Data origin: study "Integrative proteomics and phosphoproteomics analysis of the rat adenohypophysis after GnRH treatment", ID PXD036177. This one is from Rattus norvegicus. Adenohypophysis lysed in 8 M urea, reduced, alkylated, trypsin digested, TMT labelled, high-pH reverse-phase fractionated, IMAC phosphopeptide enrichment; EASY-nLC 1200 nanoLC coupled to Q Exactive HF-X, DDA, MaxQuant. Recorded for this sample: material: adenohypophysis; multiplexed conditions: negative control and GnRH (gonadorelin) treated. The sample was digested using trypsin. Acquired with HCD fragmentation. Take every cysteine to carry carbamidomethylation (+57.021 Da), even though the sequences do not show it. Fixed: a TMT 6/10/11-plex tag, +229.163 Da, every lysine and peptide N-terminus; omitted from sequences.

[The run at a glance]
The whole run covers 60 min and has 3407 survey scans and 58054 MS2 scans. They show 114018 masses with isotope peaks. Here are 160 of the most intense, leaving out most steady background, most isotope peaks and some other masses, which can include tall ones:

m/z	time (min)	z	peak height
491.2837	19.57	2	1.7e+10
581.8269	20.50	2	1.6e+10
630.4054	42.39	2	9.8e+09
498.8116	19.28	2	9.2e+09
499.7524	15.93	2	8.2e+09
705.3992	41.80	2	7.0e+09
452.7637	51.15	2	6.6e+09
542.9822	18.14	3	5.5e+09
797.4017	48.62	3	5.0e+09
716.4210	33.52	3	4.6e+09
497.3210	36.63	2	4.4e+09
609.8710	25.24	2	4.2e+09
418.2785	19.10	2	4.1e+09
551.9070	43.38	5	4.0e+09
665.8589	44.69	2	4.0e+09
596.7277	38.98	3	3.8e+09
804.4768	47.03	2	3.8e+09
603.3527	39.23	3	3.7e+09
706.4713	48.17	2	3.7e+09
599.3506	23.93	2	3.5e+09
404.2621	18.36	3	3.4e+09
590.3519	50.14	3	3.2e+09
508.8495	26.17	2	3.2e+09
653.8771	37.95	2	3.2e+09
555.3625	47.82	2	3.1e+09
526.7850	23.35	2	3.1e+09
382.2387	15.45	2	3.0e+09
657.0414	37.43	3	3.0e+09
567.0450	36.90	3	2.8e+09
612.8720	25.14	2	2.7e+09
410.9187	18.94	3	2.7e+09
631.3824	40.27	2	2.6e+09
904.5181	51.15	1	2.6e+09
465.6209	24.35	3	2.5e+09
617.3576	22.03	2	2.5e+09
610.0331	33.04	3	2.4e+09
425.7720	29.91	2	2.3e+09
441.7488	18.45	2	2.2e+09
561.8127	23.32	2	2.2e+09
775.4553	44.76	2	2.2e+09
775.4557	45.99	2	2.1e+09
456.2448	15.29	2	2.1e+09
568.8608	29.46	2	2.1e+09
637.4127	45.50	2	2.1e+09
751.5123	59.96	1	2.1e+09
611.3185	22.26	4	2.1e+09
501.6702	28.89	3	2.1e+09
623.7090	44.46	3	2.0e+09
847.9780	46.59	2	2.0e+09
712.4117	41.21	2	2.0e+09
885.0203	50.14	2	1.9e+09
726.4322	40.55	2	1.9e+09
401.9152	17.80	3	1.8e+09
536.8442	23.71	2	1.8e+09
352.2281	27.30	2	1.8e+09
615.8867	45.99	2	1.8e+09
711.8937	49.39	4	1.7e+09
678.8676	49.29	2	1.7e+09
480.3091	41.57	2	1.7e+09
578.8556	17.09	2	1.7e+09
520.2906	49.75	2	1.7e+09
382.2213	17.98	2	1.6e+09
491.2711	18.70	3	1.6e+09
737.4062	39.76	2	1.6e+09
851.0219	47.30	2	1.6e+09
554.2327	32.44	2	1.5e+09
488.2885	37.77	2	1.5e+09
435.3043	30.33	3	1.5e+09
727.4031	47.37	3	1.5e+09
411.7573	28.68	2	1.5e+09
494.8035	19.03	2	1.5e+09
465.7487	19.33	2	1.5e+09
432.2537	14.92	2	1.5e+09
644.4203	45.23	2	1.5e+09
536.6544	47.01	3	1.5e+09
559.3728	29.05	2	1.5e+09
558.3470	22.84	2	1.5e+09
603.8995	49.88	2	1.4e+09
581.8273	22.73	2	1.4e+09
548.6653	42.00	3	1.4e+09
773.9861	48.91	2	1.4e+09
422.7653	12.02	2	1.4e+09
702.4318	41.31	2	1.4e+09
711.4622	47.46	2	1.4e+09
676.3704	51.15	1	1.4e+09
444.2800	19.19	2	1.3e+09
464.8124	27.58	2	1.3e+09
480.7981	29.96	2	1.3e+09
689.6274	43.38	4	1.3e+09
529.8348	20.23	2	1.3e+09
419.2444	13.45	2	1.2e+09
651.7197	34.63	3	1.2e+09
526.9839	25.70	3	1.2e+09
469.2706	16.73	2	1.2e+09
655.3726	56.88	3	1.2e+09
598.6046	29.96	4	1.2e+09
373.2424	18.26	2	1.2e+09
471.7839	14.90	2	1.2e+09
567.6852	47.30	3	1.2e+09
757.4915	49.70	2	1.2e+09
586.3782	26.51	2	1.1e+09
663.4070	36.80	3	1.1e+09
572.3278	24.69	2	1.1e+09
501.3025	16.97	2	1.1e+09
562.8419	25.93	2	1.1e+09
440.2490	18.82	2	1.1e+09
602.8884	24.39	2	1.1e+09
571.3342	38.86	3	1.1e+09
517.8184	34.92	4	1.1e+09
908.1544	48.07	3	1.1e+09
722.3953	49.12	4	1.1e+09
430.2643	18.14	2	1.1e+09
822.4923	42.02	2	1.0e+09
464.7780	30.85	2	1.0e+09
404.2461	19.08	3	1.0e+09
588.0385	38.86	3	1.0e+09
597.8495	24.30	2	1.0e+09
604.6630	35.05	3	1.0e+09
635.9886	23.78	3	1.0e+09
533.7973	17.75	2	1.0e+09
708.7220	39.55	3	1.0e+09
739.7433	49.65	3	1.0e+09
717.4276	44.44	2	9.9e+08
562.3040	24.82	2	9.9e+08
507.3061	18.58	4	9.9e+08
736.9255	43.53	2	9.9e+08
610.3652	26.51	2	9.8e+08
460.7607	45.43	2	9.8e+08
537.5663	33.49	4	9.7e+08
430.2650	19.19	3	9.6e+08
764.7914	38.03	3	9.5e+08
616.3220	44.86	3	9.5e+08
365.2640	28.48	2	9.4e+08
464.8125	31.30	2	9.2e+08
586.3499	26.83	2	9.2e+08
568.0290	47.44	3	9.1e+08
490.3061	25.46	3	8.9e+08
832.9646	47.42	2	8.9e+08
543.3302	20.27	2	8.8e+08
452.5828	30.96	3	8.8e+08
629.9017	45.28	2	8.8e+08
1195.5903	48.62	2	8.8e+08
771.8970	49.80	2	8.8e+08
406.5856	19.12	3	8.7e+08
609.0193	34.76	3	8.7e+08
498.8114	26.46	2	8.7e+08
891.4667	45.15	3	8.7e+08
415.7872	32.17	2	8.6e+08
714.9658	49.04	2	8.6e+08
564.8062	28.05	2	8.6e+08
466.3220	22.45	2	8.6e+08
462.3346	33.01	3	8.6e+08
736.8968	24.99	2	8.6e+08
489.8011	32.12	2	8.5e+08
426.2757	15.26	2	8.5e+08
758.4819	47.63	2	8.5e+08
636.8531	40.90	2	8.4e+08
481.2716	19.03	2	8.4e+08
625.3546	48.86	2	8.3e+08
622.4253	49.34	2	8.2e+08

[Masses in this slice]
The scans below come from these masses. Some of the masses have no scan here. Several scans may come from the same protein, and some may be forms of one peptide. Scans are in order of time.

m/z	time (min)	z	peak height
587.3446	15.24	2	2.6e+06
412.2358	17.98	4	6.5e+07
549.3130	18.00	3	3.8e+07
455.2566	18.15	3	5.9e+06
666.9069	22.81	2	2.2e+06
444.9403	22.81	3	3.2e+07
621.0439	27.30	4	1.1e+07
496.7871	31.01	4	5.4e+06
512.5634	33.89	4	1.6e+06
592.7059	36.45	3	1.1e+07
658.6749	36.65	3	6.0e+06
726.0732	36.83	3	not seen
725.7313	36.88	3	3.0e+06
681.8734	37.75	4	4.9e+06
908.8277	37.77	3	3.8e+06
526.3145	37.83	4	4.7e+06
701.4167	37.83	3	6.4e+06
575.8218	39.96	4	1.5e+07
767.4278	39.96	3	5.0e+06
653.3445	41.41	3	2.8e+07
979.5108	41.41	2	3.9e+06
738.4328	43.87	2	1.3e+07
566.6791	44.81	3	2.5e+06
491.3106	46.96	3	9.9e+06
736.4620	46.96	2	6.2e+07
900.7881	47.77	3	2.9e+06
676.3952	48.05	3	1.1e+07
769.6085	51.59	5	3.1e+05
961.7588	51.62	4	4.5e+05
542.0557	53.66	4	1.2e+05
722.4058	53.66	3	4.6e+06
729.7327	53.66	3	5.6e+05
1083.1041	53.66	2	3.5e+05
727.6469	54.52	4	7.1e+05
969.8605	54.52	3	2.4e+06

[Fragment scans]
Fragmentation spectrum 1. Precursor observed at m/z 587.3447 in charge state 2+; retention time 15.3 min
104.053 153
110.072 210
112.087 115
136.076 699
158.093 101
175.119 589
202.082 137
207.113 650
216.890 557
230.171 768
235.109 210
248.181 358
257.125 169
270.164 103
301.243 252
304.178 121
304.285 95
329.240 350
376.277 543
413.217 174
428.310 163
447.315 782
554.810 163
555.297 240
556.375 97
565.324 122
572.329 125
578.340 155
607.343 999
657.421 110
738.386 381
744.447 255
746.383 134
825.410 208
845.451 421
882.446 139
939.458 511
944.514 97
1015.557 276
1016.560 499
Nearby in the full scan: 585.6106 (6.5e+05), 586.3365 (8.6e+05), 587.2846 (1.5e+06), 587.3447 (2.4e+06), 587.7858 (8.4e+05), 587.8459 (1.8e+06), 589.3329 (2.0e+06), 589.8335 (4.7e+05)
Matched peaks: y1 175.12 | y7 746.38 | y8 845.45 | b1 329.24 | b2 428.31 | b3 556.38 | b4 657.42 | b5 744.45 | y1-17 158.09 | y4-17 413.22 | y4-17(2+) 207.11 | a1 301.24 | prec-18(2+) 578.34 | immonium R-17 112.09 | cleaved tag 230.17
Best hit: VVQTSPSAR [99%]
Source protein: Centrosomal protein 170B (Cep170b, D4A1G8)

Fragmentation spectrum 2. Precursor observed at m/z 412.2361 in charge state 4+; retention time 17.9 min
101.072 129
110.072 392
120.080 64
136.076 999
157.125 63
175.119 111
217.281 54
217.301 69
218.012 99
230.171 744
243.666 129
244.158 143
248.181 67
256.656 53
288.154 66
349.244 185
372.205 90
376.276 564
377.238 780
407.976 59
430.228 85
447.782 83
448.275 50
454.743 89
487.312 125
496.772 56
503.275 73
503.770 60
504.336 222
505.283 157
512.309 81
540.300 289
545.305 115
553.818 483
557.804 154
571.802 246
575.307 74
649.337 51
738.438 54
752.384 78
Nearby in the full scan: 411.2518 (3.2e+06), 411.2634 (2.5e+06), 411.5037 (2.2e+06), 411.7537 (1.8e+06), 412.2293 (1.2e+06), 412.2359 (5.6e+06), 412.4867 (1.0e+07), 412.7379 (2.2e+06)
Matched peaks: y1 376.28 | y2 504.34 | y4 738.44 | y5(2+) 447.78 | y6(2+) 505.28 | y7(2+) 553.82 | b1 377.24 | b2 540.30 | b4 752.38 | b5(2+) 454.74 | b6(2+) 503.28 | b7(2+) 571.80 | y2-17 487.31 | y2-17(2+) 244.16 | y6-17(2+) 496.77 | y7-17(2+) 545.31 | a1 349.24 | a2 512.31 | prec-17(4+) 407.98 | immonium Q 101.07 | immonium H 110.07 | immonium F 120.08 | immonium Y 136.08 | cleaved tag 230.17
Best hit: FYPDRPHQK [99%]
Source protein: Ubiquitin carboxyl-terminal hydrolase 7 (Usp7, Q4VSI4)

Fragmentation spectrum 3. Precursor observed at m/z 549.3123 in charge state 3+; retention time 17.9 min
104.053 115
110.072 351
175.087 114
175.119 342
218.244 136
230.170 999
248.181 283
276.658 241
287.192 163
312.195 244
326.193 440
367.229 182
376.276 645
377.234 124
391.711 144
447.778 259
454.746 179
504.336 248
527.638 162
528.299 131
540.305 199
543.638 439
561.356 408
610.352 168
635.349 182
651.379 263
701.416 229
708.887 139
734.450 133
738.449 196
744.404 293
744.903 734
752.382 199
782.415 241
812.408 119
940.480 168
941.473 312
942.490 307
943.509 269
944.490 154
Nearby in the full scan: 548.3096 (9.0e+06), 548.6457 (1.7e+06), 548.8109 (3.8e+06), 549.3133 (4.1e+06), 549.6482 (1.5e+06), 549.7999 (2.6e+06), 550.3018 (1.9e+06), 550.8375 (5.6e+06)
The same neutral mass as scan 2, at another charge and at about the same time. Shared peaks include scan 2's b2, b4, b5(2+), y1, y2, y4 and y5(2+).
Matched peaks: y1 376.28 | y2 504.34 | y4 738.45 | y5(2+) 447.78 | y8(2+) 635.35 | b2 540.31 | b4 752.38 | b5(2+) 454.75 | prec-17(3+) 543.64 | immonium H 110.07 | cleaved tag 230.17
Best hit: FYPDRPHQK [99%]
Source protein: Ubiquitin carboxyl-terminal hydrolase 7 (Usp7, Q4VSI4)

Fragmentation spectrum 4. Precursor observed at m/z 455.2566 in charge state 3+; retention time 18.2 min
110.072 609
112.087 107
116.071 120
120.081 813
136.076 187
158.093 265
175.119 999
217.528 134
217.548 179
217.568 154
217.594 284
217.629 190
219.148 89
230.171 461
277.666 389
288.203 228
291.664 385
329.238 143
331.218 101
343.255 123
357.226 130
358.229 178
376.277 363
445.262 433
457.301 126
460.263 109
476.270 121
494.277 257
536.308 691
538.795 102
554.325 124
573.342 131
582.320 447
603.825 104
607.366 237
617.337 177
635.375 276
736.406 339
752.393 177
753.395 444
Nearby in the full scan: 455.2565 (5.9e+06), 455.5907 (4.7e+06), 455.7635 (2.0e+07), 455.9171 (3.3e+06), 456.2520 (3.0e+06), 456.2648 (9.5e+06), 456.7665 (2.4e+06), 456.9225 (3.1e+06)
Matched peaks: y1 376.28 | y2 536.31 | y3 635.38 | b1 331.22 | b3 445.26 | b4 582.32 | b4(2+) 291.66 | a4 554.33 | immonium H 110.07 | immonium F 120.08 | cleaved tag 230.17
Best hit: TGGHFVCK [99%]
Source protein: Cap-specific mRNA (nucleoside-2'-O-)-methyltransferase 1 (Cmtr1, Q5U2Z5)

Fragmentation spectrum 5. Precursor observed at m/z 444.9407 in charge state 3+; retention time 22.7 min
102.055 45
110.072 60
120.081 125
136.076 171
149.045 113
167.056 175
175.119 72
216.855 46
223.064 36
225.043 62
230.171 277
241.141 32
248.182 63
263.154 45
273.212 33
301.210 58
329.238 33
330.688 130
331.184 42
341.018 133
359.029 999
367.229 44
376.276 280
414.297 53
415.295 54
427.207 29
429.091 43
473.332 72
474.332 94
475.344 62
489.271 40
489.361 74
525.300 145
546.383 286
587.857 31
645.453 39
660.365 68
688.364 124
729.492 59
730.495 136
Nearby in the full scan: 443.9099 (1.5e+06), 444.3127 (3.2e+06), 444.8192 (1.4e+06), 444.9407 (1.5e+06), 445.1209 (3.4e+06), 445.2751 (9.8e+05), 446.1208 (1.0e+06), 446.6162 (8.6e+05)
Matched peaks: y1 376.28 | y2 489.36 | y3 546.38 | y4 645.45 | b1 367.23 | b3 525.30 | b3(2+) 263.15 | b4 688.36 | a4 660.37 | immonium H 110.07 | immonium Y 136.08 | cleaved tag 230.17
Best hit: HTGYVGLK [99%]
Source protein: Ubiquitin carboxyl-terminal hydrolase 7 (Usp7, Q4VSI4)

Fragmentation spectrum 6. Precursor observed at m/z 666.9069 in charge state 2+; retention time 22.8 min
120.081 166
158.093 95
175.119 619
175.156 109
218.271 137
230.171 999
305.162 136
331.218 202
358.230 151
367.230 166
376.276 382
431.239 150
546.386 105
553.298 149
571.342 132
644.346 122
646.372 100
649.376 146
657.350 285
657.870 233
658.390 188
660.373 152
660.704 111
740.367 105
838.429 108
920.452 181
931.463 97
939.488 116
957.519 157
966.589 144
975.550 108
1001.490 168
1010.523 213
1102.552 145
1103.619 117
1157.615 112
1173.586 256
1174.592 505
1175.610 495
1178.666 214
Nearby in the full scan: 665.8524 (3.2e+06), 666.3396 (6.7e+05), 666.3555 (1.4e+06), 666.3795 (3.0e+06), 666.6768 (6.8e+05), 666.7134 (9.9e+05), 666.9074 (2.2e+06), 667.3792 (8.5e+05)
The same neutral mass as scan 5, at another charge and at about the same time. Recurring here: that scan's b1, y1 and y3.
Matched peaks: y1 376.28 | y3 546.39 | y7 966.59 | b1 367.23 | b7 957.52 | prec-17(2+) 658.39 | cleaved tag 230.17
Best hit: HTGYVGLK [90%]
Source protein: Ubiquitin carboxyl-terminal hydrolase 7 (Usp7, Q4VSI4)

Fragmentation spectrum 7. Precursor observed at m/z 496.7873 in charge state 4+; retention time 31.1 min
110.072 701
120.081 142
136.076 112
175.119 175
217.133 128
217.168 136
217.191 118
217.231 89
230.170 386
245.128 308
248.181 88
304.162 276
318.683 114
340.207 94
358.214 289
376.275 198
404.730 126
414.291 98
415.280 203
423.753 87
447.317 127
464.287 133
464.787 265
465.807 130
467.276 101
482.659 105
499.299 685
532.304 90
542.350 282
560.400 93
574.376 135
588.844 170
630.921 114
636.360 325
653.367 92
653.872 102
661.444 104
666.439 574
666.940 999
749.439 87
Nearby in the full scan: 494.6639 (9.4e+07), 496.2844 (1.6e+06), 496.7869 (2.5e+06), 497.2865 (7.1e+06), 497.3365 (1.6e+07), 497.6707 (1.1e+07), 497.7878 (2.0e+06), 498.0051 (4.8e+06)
Matched peaks: y1 175.12 | y2 304.16 | y7(2+) 532.30 | y8(2+) 588.84 | y9(2+) 653.37 | b2 414.29 | b3 542.35 | b4(2+) 340.21 | b5(2+) 404.73 | immonium H 110.07 | cleaved tag 230.17 | y9(2+) 13C 653.87
Best hit: AIQHEISSLKDER [99%]
Source protein: Plectin (Plec, A0ABK0M7E3)

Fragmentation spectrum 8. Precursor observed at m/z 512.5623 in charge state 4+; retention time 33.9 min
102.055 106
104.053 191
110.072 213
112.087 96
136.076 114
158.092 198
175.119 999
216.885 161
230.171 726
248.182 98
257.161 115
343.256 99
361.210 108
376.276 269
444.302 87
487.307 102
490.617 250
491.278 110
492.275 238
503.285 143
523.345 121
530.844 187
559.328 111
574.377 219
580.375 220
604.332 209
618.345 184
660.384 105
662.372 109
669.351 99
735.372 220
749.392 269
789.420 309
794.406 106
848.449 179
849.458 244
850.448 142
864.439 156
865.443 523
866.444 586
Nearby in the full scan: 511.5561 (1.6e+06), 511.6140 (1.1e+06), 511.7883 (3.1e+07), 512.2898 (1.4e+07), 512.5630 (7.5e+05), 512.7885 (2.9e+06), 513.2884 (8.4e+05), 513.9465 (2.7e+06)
Matched peaks: y1 376.28 | y3 574.38 | y5(2+) 530.84 | y6(2+) 580.38 | b2 444.30 | b3 559.33 | b4 660.38 | b5 789.42 | immonium E 102.06 | cleaved tag 230.17
Best hit: TLDTEVVEKPTK [98%]
Source protein: Wolf-Hirschhorn syndrome candidate 2 (Human) (Nelfa, Q5U2N1)

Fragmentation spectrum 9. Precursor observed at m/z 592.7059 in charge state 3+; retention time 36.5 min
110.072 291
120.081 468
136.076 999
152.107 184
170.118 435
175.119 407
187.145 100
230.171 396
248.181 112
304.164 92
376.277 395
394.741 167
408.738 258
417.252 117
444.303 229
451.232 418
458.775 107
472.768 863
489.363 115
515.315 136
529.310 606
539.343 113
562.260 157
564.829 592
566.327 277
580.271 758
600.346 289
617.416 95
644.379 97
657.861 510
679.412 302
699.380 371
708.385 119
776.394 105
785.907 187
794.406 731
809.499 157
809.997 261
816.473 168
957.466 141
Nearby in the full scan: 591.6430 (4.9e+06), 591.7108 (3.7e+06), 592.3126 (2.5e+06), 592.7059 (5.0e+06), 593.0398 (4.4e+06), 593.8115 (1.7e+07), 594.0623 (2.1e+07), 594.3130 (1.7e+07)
Matched peaks: none made
Best hit: none found

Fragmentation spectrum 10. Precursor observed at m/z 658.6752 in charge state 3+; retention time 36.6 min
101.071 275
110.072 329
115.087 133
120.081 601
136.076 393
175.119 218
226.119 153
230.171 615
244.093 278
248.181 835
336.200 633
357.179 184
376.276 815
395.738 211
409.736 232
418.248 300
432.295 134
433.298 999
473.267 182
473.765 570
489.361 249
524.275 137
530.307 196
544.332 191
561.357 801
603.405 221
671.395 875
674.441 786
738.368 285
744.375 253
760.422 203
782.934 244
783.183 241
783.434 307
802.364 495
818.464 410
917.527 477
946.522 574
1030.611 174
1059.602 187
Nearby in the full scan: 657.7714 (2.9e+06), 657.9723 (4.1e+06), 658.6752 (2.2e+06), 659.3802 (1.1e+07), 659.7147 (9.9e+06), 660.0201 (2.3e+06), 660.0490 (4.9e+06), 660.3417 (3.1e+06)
Matched peaks: y1 376.28 | y2 489.36 | y3 603.41 | b2 524.28 | b4 802.36 | b4-64 738.37 | immonium Q 101.07 | immonium F 120.08 | immonium Y 136.08 | cleaved tag 230.17
Best hit: FM(ox)YDPQTDQNIK [90%]
Source protein: Ubiquitin carboxyl-terminal hydrolase 7 (Usp7, Q4VSI4)

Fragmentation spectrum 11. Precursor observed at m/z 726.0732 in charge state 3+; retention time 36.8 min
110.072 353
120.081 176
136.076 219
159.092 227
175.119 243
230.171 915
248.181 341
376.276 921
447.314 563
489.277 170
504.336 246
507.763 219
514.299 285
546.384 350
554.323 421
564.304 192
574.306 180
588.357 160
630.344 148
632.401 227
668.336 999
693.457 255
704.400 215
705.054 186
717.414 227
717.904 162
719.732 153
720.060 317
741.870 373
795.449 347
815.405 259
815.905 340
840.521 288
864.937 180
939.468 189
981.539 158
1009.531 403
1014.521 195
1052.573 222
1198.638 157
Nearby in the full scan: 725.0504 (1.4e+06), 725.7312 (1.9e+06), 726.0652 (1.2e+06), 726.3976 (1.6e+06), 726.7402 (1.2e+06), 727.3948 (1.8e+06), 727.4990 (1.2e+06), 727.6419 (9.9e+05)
Matched peaks: y1 376.28 | y2 447.31 | y3 546.38 | y4 693.46 | y5 840.52 | y8 1198.64 | b4(2+) 489.28 | b7(2+) 668.34 | b8(2+) 741.87 | b9(2+) 815.41 | b10(2+) 864.94 | y7-17 1052.57 | prec-18(3+) 719.73 | prec-17(3+) 720.06 | int KTE 588.36 | immonium F 120.08 | cleaved tag 230.17 | b9(2+) 13C 815.91
Best hit: CKTEENDFFVAK with an M+1 precursor [90%]
Source protein: Aftiphilin (Aftph, A0A8I5ZX25)

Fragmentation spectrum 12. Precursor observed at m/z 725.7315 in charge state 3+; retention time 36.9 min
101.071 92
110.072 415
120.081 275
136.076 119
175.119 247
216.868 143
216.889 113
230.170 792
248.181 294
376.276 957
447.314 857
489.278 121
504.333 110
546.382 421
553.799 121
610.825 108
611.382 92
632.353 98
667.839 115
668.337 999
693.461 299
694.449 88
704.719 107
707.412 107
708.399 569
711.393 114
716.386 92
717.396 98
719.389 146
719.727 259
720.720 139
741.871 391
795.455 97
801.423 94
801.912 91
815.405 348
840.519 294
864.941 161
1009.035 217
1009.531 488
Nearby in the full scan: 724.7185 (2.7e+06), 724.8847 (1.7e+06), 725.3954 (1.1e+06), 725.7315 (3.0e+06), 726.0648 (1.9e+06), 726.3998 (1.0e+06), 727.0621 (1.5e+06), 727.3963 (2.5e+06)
Matched peaks: y1 376.28 | y2 447.31 | y3 546.38 | y5 840.52 | b4(2+) 489.28 | b5(2+) 553.80 | b6(2+) 610.83 | b7(2+) 668.34 | b8(2+) 741.87 | b9(2+) 815.41 | b10(2+) 864.94 | prec-18(3+) 719.73 | int KTEE 717.40 | immonium F 120.08 | cleaved tag 230.17
Best hit: CKTEENDFFVAK [99%]
Source protein: Aftiphilin (Aftph, A0A8I5ZX25)

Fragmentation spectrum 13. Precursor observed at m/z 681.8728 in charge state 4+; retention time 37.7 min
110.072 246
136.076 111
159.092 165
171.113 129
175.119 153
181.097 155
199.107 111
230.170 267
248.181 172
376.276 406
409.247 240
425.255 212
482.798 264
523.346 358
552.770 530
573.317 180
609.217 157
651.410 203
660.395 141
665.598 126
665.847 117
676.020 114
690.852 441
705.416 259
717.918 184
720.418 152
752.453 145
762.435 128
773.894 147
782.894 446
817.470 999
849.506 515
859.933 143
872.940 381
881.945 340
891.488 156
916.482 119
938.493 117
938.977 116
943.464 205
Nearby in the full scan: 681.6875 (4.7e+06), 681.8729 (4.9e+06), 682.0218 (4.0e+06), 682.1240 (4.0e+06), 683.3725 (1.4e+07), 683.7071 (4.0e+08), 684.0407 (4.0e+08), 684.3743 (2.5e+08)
Matched peaks: y1 376.28 | y2 523.35 | y3 651.41 | y4 752.45 | y5 849.51 | y5(2+) 425.26 | b11(2+) 690.85 | b13(2+) 782.89 | b15(2+) 881.95 | b16(2+) 938.49 | b13-18(2+) 773.89 | b15-18(2+) 872.94 | int PTLP 409.25 | cleaved tag 230.17
Best hit: EASRPPEEPSAPSPTLPTQFK [90%]
Source protein: Wolf-Hirschhorn syndrome candidate 2 (Human) (Nelfa, Q5U2N1)

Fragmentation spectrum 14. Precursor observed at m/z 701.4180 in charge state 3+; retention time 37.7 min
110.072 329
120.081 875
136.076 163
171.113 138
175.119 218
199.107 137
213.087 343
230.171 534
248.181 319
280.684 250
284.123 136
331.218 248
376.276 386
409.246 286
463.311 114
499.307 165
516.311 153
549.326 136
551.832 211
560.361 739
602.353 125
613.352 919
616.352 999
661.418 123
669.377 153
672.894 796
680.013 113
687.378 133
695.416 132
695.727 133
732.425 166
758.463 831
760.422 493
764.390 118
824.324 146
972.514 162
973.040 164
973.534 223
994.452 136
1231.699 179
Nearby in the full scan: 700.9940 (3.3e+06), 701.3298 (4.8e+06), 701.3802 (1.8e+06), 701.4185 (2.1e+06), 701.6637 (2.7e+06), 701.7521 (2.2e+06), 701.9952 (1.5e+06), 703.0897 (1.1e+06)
Matched peaks: y1 376.28 | y2 463.31 | y3 560.36 | y3(2+) 280.68 | y4 661.42 | y5 758.46 | b3(2+) 409.25 | b5(2+) 516.31 | b6(2+) 551.83 | b7 1231.70 | b7(2+) 616.35 | b8(2+) 672.89 | prec-18(3+) 695.42 | int PT-28 171.11 | int PT 199.11 | cleaved tag 230.17
Best hit: DKDITAELPTPSK [99%]
Source protein: Aftiphilin (Aftph, A0A8I5ZX25)

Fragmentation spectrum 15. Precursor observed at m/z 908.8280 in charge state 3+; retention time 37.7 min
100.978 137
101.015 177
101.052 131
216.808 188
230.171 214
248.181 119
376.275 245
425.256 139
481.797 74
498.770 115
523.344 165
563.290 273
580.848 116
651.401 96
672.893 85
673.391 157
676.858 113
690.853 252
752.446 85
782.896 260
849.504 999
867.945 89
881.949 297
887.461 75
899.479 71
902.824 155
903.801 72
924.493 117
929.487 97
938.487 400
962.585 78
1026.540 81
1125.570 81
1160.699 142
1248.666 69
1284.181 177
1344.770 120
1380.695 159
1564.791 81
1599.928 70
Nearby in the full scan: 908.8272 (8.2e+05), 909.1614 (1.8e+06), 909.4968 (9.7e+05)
The same neutral mass as scan 13, at another charge and at about the same time. Recurring here: that scan's b15(2+), b16(2+), y1, y2, y3, y4, y5 and y5(2+).
Matched peaks: y1 376.28 | y2 523.34 | y3 651.40 | y4 752.45 | y5 849.50 | y5(2+) 425.26 | y6 962.59 | y6(2+) 481.80 | y8 1160.70 | y8(2+) 580.85 | y10 1344.77 | y10(2+) 672.89 | y15(2+) 929.49 | y17(2+) 1026.54 | b4 673.39 | b7(2+) 498.77 | b8 1125.57 | b8(2+) 563.29 | b11 1380.70 | b11(2+) 690.85 | b13 1564.79 | b13(2+) 782.90 | b15(2+) 881.95 | b16(2+) 938.49 | prec-18(3+) 902.82 | cleaved tag 230.17
Best hit: EASRPPEEPSAPSPTLPTQFK [99%]
Source protein: Wolf-Hirschhorn syndrome candidate 2 (Human) (Nelfa, Q5U2N1)

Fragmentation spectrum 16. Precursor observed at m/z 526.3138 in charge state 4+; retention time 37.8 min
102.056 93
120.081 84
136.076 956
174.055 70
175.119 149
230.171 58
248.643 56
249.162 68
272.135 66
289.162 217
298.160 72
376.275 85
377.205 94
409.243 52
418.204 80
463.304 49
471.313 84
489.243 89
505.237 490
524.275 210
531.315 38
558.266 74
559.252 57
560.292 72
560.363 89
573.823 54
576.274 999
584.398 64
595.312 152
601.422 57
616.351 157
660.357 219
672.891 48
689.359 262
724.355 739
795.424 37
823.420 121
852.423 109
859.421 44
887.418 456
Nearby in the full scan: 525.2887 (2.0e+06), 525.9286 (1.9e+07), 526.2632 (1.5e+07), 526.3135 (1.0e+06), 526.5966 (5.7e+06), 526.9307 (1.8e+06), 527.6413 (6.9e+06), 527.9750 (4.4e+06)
The same neutral mass as scan 14, in a different charge state and at about the same time. The peaks in common include scan 14's b3(2+), b7(2+), b8(2+), y1, y2 and y3.
Matched peaks: y1 376.28 | y2 463.30 | y3 560.36 | b3(2+) 409.24 | b7(2+) 616.35 | b8(2+) 672.89 | immonium E 102.06 | cleaved tag 230.17
Best hit: DKDITAELPTPSK [90%]
Source protein: Aftiphilin (Aftph, A0A8I5ZX25)
Likely also present: M(ox)FAEYLASENR (3+), giving y1 175.12 | y2 289.16 | y3 418.20 | y4 505.24 | b2 524.28 | y5 576.27 | b3 595.31 | y6 689.36 | b4 724.36 | y7 852.42 | b5 887.42

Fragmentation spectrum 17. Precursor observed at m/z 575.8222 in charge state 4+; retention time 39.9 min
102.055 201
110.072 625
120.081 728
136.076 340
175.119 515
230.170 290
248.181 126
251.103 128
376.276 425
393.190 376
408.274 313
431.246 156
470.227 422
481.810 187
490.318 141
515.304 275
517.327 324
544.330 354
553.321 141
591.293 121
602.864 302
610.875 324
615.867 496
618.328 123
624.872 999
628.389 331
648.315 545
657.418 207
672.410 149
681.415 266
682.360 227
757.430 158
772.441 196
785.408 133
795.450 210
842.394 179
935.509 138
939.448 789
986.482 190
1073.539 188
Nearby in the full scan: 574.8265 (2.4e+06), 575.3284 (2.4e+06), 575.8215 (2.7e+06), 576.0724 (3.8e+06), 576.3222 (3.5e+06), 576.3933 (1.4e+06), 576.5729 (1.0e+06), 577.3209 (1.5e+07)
Matched peaks: y1 175.12 | y5 591.29 | y6 648.32 | y7(2+) 393.19 | y8 842.39 | y9 939.45 | y9(2+) 470.23 | b3(2+) 408.27 | b4(2+) 481.81 | b5(2+) 517.33 | b7(2+) 624.87 | b8(2+) 681.42 | b7-18(2+) 615.87 | b8-18(2+) 672.41 | immonium H 110.07 | immonium F 120.08 | cleaved tag 230.17
Best hit: IKDFANTIPGHGGIMDR [99%]
Source protein: Phosphatidate cytidylyltransferase 1 (Cds1, O35052) (or a close relative)

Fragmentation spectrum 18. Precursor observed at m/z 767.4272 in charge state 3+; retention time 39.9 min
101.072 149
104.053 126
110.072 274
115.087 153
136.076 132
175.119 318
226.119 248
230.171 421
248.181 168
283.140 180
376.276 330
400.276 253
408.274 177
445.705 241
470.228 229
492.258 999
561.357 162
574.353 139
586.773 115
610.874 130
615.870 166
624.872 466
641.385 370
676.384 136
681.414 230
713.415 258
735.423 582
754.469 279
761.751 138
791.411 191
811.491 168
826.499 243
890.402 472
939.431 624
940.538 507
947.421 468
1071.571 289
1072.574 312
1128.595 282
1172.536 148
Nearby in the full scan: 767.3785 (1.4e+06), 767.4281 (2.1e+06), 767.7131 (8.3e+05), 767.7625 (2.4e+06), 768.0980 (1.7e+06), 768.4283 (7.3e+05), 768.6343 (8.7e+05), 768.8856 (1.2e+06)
The same neutral mass as scan 17, at another charge and at about the same time. Recurring here: that scan's b3(2+), b7(2+), b8(2+), y1 and y9(2+).
Matched peaks: y1 175.12 | y9(2+) 470.23 | b3(2+) 408.27 | b6(2+) 574.35 | b7(2+) 624.87 | b8(2+) 681.41 | b14(2+) 940.54 | b7-18(2+) 615.87 | prec-17(3+) 761.75 | immonium M 104.05 | immonium H 110.07 | cleaved tag 230.17
Best hit: IKDFANTIPGHGGIMDR [90%]
Source protein: Phosphatidate cytidylyltransferase 1 (Cds1, O35052) (or a close relative)

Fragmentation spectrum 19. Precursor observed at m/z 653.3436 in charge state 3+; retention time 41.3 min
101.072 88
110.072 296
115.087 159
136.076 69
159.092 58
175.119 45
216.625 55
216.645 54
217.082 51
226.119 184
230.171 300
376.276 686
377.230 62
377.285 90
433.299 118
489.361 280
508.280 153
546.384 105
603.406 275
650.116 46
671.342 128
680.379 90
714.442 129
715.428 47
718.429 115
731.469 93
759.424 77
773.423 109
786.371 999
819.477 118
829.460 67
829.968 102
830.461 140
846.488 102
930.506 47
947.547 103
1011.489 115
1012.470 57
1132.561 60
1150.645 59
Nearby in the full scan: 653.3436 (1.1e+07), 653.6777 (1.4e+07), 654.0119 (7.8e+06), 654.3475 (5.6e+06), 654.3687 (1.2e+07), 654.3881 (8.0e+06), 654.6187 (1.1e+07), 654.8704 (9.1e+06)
Compared with scan 10, this peptide measures about 15.99 Da lighter. Shared peaks include that scan's y1, y2 and y3. Shifted by that mass: scan 10's b2 to 508.28, b4 to 786.37.
Matched peaks: y1 376.28 | y2 489.36 | y3 603.41 | y4 731.47 | y5 846.49 | y6 947.55 | b2 508.28 | b3 671.34 | b4 786.37 | b6 1011.49 | y4-17 714.44 | y5-17 829.46 | y6-17 930.51 | int TD 217.08 | int PQ 226.12 | immonium Q 101.07 | immonium Y 136.08 | cleaved tag 230.17
Best hit: FMYDPQTDQNIK [99%]
Source protein: Ubiquitin carboxyl-terminal hydrolase 7 (Usp7, Q4VSI4)

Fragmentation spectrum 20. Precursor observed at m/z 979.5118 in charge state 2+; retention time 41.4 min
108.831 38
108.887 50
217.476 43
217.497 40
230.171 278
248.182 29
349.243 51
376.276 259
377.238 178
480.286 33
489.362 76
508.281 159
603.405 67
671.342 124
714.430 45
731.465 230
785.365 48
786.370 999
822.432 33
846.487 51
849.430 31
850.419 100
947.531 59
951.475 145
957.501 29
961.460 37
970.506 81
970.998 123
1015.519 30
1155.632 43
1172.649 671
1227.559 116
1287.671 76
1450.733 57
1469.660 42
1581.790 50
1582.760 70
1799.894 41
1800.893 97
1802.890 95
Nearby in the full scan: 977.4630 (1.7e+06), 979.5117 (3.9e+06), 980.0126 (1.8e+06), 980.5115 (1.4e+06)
The same neutral mass as scan 19, in a different charge state and at about the same time. The peaks in common include scan 19's b3, b4, y1, y2, y3, y4, y5 and y6.
Matched peaks: y1 376.28 | y2 489.36 | y3 603.41 | y4 731.47 | y5 846.49 | y6 947.53 | y8 1172.65 | y9 1287.67 | y10 1450.73 | y11 1581.79 | b1 377.24 | b2 508.28 | b3 671.34 | b4 786.37 | b8 1227.56 | b10 1469.66 | b11 1582.76 | y4-17 714.43 | y8-17 1155.63 | a1 349.24 | a2 480.29 | prec-18(2+) 970.51 | prec-17(2+) 971.00 | cleaved tag 230.17
Best hit: FMYDPQTDQNIK [99%]
Source protein: Ubiquitin carboxyl-terminal hydrolase 7 (Usp7, Q4VSI4)

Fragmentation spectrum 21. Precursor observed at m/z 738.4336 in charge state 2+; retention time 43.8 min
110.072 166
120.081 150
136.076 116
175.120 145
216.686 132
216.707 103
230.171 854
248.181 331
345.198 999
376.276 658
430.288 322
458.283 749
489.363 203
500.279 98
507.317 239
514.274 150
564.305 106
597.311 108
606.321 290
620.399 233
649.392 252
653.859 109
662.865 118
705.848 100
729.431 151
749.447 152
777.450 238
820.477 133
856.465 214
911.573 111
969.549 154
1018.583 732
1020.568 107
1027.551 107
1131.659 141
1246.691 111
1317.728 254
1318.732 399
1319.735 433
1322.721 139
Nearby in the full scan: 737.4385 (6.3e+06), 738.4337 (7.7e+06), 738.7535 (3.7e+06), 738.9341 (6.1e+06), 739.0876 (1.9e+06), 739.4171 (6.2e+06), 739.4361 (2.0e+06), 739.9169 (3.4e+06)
Matched peaks: y1 376.28 | y2 507.32 | y3 620.40 | y4 749.45 | y5 820.48 | y7 1018.58 | y8 1131.66 | b1 345.20 | b2 458.28 | b6 856.47 | b7 969.55 | a2 430.29 | prec-18(2+) 729.43 | cleaved tag 230.17
Best hit: DLPTAELMK [99%]
Source protein: Complement component C8 beta chain (C8b, P55314)

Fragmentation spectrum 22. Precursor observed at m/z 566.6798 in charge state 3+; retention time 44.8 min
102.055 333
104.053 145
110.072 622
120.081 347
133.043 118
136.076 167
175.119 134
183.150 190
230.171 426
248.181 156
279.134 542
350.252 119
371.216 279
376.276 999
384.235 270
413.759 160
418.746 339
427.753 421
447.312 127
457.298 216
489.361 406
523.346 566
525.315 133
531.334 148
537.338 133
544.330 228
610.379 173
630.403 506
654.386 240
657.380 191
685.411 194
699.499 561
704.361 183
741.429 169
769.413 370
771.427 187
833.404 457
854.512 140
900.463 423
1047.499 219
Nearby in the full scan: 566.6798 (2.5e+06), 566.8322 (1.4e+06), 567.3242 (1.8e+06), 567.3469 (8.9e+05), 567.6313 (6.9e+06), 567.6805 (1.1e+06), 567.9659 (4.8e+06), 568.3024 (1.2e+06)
Matched peaks: y1 376.28 | y2 489.36 | y4 699.50 | y4(2+) 350.25 | b2 457.30 | b4 657.38 | b5 771.43 | b6 900.46 | immonium E 102.06 | cleaved tag 230.17
Best hit: INAENEVPILK [99%]
Source protein: Centrosomal protein 170B (Cep170b, D4A1G8)

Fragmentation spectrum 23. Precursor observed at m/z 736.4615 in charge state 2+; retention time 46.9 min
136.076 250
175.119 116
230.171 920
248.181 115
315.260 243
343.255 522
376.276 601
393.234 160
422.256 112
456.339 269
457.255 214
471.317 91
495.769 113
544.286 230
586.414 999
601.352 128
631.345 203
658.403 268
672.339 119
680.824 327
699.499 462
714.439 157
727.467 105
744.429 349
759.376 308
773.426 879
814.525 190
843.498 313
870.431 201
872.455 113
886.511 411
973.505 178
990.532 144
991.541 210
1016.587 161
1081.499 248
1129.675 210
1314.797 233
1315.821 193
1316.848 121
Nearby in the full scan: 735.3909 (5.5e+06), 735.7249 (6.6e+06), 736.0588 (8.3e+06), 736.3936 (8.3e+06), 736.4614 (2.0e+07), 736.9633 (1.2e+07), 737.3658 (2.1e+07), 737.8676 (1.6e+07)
Matched peaks: y1 376.28 | y3 586.41 | y4 699.50 | y5 814.53 | y7 1016.59 | y8 1129.68 | b1 343.26 | b2 456.34 | b4 658.40 | b5 773.43 | b6 886.51 | a1 315.26 | cleaved tag 230.17
Best hit: ILSDDIPIK [99%]
Source protein: UV excision repair protein RAD23 (Rad23a, A6IY71)

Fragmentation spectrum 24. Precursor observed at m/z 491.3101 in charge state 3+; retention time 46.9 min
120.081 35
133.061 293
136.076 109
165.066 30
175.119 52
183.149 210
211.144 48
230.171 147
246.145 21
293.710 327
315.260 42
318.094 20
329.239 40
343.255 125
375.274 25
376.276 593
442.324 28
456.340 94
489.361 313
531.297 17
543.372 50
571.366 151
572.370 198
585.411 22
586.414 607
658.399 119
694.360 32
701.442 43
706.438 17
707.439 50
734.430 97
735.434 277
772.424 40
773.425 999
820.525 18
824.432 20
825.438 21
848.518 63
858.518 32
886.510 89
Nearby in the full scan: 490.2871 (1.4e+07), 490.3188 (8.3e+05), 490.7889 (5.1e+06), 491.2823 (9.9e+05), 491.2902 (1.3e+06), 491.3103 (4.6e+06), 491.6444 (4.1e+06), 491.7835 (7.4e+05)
Same neutral mass as scan 23, in a different charge state and at about the same time. Recurring here: that scan's b1, b2, b4, b5, b6, y1 and y3.
Matched peaks: y1 376.28 | y2 489.36 | y3 586.41 | y3(2+) 293.71 | b1 343.26 | b2 456.34 | b3 543.37 | b4 658.40 | b5 773.43 | b6 886.51 | a1 315.26 | a6 858.52 | int IP-28 183.15 | int IP 211.14 | int SDD 318.09 | cleaved tag 230.17
Best hit: ILSDDIPIK [99%]
Source protein: UV excision repair protein RAD23 (Rad23a, A6IY71)

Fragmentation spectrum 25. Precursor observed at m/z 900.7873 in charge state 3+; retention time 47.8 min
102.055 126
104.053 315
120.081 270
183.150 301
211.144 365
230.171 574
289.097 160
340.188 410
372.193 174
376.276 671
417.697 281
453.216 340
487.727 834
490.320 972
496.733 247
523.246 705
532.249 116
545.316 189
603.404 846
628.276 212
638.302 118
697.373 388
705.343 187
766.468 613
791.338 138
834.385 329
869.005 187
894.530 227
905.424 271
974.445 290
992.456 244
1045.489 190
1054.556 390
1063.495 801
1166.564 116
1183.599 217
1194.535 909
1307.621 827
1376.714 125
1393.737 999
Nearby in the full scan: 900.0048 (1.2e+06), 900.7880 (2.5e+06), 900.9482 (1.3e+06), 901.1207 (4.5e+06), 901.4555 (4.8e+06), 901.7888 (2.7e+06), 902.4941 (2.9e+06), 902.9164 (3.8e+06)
Matched peaks: y1 376.28 | y2 490.32 | y3 603.40 | y4 766.47 | y5 894.53 | y6 1054.56 | y7 1183.60 | y9 1393.74 | y9(2+) 697.37 | b3 545.32 | b4 705.34 | b5 834.39 | b6 905.42 | b7 992.46 | b8 1063.50 | b9 1194.54 | b10 1307.62 | y7-17 1166.56 | y9-17 1376.71 | b7-18 974.45 | b8-18 1045.49 | int LP-28 183.15 | int LP 211.14 | int CQ 289.10 | int PLE 340.19 | int PLECQ 628.28 | int PLECQY 791.34 | immonium E 102.06 | immonium M 104.05 | cleaved tag 230.17
Best hit: VSECEASAMLPLECQYLNK [99%]
Source protein: Wolf-Hirschhorn syndrome candidate 2 (Human) (Nelfa, Q5U2N1)

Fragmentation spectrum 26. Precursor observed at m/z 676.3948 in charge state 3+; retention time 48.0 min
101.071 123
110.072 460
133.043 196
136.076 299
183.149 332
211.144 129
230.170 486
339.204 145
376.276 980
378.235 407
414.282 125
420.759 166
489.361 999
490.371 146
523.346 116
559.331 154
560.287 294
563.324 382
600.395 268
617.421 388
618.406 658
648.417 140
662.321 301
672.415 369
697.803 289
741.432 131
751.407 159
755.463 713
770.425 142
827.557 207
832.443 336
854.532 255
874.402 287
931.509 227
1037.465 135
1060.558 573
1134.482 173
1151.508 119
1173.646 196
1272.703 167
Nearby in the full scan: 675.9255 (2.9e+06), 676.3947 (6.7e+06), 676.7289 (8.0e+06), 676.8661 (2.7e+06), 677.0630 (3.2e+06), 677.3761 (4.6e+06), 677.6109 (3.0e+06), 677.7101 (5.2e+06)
Matched peaks: y1 376.28 | y2 489.36 | y3 618.41 | y4 755.46 | y4(2+) 378.24 | y5 854.53 | b3 559.33 | b4 672.42 | b5 832.44 | b6 931.51 | b7 1060.56 | b8 1173.65 | b9 1272.70 | y3-18 600.40 | immonium H 110.07 | immonium C(cam) 133.04 | cleaved tag 230.17
Best hit: DTLLCVEIVHELK [99%]
Source protein: Cap-specific mRNA (nucleoside-2'-O-)-methyltransferase 1 (Cmtr1, Q5U2Z5)

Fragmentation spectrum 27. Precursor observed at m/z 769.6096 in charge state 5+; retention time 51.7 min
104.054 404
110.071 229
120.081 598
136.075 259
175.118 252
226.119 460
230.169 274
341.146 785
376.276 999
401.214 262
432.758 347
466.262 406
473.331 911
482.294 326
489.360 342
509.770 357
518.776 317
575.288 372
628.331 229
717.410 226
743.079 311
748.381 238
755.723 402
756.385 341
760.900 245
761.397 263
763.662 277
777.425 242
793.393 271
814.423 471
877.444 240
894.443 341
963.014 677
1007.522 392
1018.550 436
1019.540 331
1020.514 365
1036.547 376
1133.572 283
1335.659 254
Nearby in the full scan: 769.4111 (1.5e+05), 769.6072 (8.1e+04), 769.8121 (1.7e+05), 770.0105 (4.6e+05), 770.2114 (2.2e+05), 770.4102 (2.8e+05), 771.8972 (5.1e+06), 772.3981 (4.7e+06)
Matched peaks: y1 175.12 | y3 401.21 | y7 793.39 | y8 894.44 | y9 1007.52 | y14(2+) 814.42 | y17(2+) 963.01 | y18(2+) 1020.51 | y20(3+) 755.72 | b5 777.43 | b8 1036.55 | b8-18 1018.55 | b11-18 1335.66 | int PQD 341.15 | immonium M 104.05 | immonium H 110.07 | immonium F 120.08 | cleaved tag 230.17
Best hit: GEFLTTASMVSILPQDPSLPCIHLLTGTPHPER [90%]
Source protein: Secernin 3 (Scrn3, A0A0G2K189)

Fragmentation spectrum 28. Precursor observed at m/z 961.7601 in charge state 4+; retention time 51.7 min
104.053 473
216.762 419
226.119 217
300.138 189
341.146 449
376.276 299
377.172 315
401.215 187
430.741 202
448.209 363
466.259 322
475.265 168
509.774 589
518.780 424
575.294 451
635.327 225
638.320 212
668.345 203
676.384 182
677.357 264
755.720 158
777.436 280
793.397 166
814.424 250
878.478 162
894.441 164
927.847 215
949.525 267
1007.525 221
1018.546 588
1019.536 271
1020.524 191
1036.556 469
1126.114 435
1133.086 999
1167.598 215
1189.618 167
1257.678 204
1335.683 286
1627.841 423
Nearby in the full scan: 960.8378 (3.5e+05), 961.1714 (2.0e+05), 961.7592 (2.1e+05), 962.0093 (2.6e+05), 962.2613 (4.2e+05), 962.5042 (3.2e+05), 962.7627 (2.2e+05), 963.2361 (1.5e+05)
The same neutral mass as scan 27, at another charge and at about the same time. Recurring here: scan 27's b8, y3, y7, y8, y9, y14(2+), y18(2+) and y20(3+).
Matched peaks: y3 401.22 | y5 635.33 | y7 793.40 | y8 894.44 | y9 1007.53 | y11 1257.68 | y14 1627.84 | y14(2+) 814.42 | y18(2+) 1020.52 | y20(2+) 1133.09 | y20(3+) 755.72 | y21(2+) 1189.62 | b4 676.38 | b5 777.44 | b6 878.48 | b7 949.53 | b8 1036.56 | b9 1167.60 | b8-18 1018.55 | b11-18 1335.68 | int PQ 226.12 | int PQD 341.15 | int PQDPSL 638.32 | int PSLPCI 668.35 | immonium M 104.05
Best hit: GEFLTTASMVSILPQDPSLPCIHLLTGTPHPER [99%]
Source protein: Secernin 3 (Scrn3, A0A0G2K189)

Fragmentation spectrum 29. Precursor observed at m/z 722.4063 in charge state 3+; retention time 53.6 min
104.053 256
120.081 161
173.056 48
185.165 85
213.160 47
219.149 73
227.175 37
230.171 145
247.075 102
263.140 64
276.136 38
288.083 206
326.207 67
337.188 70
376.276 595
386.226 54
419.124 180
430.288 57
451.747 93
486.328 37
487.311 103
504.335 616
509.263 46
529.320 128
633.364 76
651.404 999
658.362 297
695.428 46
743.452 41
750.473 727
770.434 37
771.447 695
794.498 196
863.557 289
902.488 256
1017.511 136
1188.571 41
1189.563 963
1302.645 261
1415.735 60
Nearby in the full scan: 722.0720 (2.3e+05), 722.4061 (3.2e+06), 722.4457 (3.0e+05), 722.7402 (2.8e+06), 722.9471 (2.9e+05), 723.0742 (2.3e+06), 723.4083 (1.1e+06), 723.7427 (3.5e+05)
Matched peaks: y1 376.28 | y2 504.34 | y3 651.40 | y3(2+) 326.21 | y4 750.47 | y5 863.56 | b3 529.32 | b4 658.36 | b5 771.45 | b6 902.49 | b7 1017.51 | b9 1189.56 | b10 1302.65 | b11 1415.74 | y2-18 486.33 | y2-17 487.31 | a5 743.45 | int DG 173.06 | int IV-28 185.17 | int IV 213.16 | int II 227.18 | int MD 247.08 | int FQ 276.14 | int DGD 288.08 | int MDGD 419.12 | immonium M 104.05 | immonium F 120.08 | cleaved tag 230.17
Best hit: ALDELMDGDIIVFQK [99%]
Source protein: Ubiquitin carboxyl-terminal hydrolase 7 (Usp7, Q4VSI4)

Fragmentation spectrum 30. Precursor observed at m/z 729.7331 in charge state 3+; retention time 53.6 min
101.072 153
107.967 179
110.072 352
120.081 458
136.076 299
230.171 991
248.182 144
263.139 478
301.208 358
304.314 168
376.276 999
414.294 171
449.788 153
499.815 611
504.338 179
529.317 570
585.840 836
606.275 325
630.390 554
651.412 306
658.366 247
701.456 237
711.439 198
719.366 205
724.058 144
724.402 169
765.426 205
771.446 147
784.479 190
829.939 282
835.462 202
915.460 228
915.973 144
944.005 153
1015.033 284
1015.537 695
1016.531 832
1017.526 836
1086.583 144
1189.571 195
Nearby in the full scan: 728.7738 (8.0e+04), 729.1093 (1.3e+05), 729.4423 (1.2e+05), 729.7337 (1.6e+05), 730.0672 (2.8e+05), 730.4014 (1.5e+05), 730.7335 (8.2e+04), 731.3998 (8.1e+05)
Matched peaks: none made
Best hit: no peptide assigned

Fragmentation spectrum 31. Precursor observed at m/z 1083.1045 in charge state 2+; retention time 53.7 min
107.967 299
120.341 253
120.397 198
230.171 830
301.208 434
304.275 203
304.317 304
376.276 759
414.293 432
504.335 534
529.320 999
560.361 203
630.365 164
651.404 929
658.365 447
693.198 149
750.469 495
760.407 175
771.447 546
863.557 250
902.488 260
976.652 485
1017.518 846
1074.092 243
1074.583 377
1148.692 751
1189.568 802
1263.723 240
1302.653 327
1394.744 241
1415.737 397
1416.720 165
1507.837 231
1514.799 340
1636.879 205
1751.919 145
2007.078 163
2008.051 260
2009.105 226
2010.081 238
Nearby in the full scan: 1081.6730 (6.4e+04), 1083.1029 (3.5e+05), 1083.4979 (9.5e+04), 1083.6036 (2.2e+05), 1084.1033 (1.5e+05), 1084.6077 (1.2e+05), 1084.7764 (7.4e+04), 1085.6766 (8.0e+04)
Same neutral mass as scan 29, at another charge and at about the same time. The peaks in common include scan 29's b9, b10, b11, y1, y2, y3, y4 and y5.
Matched peaks: y1 376.28 | y2 504.34 | y3 651.40 | y4 750.47 | y5 863.56 | y6 976.65 | y8 1148.69 | y9 1263.72 | y10 1394.74 | y11 1507.84 | y12 1636.88 | y13 1751.92 | b1 301.21 | b2 414.29 | b3 529.32 | b4 658.37 | b5 771.45 | b6 902.49 | b7 1017.52 | b9 1189.57 | b10 1302.65 | b11 1415.74 | b12 1514.80 | a4 630.37 | prec-18(2+) 1074.09 | prec-17(2+) 1074.58 | cleaved tag 230.17
Best hit: ALDELMDGDIIVFQK [99%]
Source protein: Ubiquitin carboxyl-terminal hydrolase 7 (Usp7, Q4VSI4)

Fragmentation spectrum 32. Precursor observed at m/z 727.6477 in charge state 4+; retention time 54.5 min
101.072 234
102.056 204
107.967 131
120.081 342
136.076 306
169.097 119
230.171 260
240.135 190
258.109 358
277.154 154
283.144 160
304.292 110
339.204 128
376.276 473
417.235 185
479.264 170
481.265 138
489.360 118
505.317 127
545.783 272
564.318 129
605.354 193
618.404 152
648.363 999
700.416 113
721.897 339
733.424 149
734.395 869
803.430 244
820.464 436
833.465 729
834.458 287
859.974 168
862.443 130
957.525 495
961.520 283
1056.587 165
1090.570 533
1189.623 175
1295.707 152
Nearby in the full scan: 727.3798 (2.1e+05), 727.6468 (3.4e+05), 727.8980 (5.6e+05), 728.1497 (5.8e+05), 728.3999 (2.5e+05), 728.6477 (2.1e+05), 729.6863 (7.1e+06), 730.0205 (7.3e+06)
Matched peaks: y1 376.28 | y2 505.32 | y3 618.40 | y4 733.42 | y5 820.46 | y6 957.53 | y6(2+) 479.26 | y7 1056.59 | y8(2+) 564.32 | y10 1295.71 | y10(2+) 648.36 | y11(2+) 721.90 | y12(2+) 803.43 | y13(2+) 859.97 | b3 605.35 | b4 734.40 | b5 833.47 | b6 961.52 | b7 1090.57 | b8 1189.62 | int PA 169.10 | int PAA 240.14 | int QE 258.11 | int IY 277.15 | int PAAV 339.20 | immonium Q 101.07 | immonium E 102.06 | immonium F 120.08 | immonium Y 136.08 | cleaved tag 230.17
Best hit: LFDEVQEVIYFPAAVHSDLEK [99%]
Source protein: Secernin 3 (Scrn3, A0A0G2K189)

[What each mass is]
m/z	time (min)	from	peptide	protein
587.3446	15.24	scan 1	VVQTSPSAR	Cep170b
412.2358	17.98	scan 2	FYPDRPHQK	Usp7
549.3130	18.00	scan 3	FYPDRPHQK	Usp7
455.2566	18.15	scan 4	TGGHFVCK	Cmtr1
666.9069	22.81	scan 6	HTGYVGLK	Usp7
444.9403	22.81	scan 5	HTGYVGLK	Usp7
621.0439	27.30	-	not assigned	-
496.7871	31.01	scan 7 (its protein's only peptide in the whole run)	AIQHEISSLKDER	Plec (rests on one peptide)
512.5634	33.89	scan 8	TLDTEVVEKPTK	Nelfa
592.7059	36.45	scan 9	not assigned	-
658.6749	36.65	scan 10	FM(ox)YDPQTDQNIK	Usp7
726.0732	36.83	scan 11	CKTEENDFFVAK with an M+1 precursor	Aftph
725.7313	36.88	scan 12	CKTEENDFFVAK	Aftph
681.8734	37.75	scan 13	EASRPPEEPSAPSPTLPTQFK	Nelfa
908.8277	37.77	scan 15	EASRPPEEPSAPSPTLPTQFK	Nelfa
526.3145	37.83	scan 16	DKDITAELPTPSK	Aftph
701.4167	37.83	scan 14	DKDITAELPTPSK	Aftph
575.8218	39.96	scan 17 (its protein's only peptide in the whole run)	IKDFANTIPGHGGIMDR	Cds1 (or a close relative) (rests on one peptide)
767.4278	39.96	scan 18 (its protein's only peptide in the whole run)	IKDFANTIPGHGGIMDR	Cds1 (or a close relative) (rests on one peptide)
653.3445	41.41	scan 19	FMYDPQTDQNIK	Usp7
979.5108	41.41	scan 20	FMYDPQTDQNIK	Usp7
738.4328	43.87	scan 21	DLPTAELMK	C8b
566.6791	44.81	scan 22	INAENEVPILK	Cep170b
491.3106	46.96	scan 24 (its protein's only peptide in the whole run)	ILSDDIPIK	Rad23a (rests on one peptide)
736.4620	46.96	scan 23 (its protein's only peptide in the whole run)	ILSDDIPIK	Rad23a (rests on one peptide)
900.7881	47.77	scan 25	VSECEASAMLPLECQYLNK	Nelfa
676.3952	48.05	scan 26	DTLLCVEIVHELK	Cmtr1
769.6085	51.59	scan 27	GEFLTTASMVSILPQDPSLPCIHLLTGTPHPER	Scrn3
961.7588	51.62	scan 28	GEFLTTASMVSILPQDPSLPCIHLLTGTPHPER	Scrn3
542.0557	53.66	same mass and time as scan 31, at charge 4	ALDELMDGDIIVFQK	Usp7
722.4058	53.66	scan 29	ALDELMDGDIIVFQK	Usp7
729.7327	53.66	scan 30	not assigned	-
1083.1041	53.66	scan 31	ALDELMDGDIIVFQK	Usp7
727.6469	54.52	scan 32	LFDEVQEVIYFPAAVHSDLEK	Scrn3
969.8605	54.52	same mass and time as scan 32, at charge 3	LFDEVQEVIYFPAAVHSDLEK	Scrn3

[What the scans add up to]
- Scans 1 and 22: 2 peptides of Centrosomal protein 170B (Cep170b, D4A1G8). These scans cover residues 815-823 and 1462-1472 of its 1575 residues.
- Scans 2, 3, 5, 6, 10, 19, 20, 29 and 31: 4 peptides of Ubiquitin carboxyl-terminal hydrolase 7 (Usp7, Q4VSI4). These scans cover residues 106-114, 211-218, 410-421 and 757-771 of its 1103 residues.
- Scans 4 and 26: 2 peptides of Cap-specific mRNA (nucleoside-2'-O-)-methyltransferase 1 (Cmtr1, Q5U2Z5). These scans cover residues 396-403 and 633-645 of its 837 residues.
- Scans 8, 13, 15 and 25: 3 peptides of Wolf-Hirschhorn syndrome candidate 2 (Human) (Nelfa, Q5U2N1). These scans cover residues 128-146, 277-288 and 351-371 of its 530 residues.
- Scans 11, 12, 14 and 16: 2 peptides of Aftiphilin (Aftph, A0A8I5ZX25). These scans cover residues 89-101 and 353-364 of its 962 residues.
- Scans 27, 28 and 32: 2 peptides of Secernin 3 (Scrn3, A0A0G2K189). These scans cover residues 30-50 and 272-304 of its 418 residues.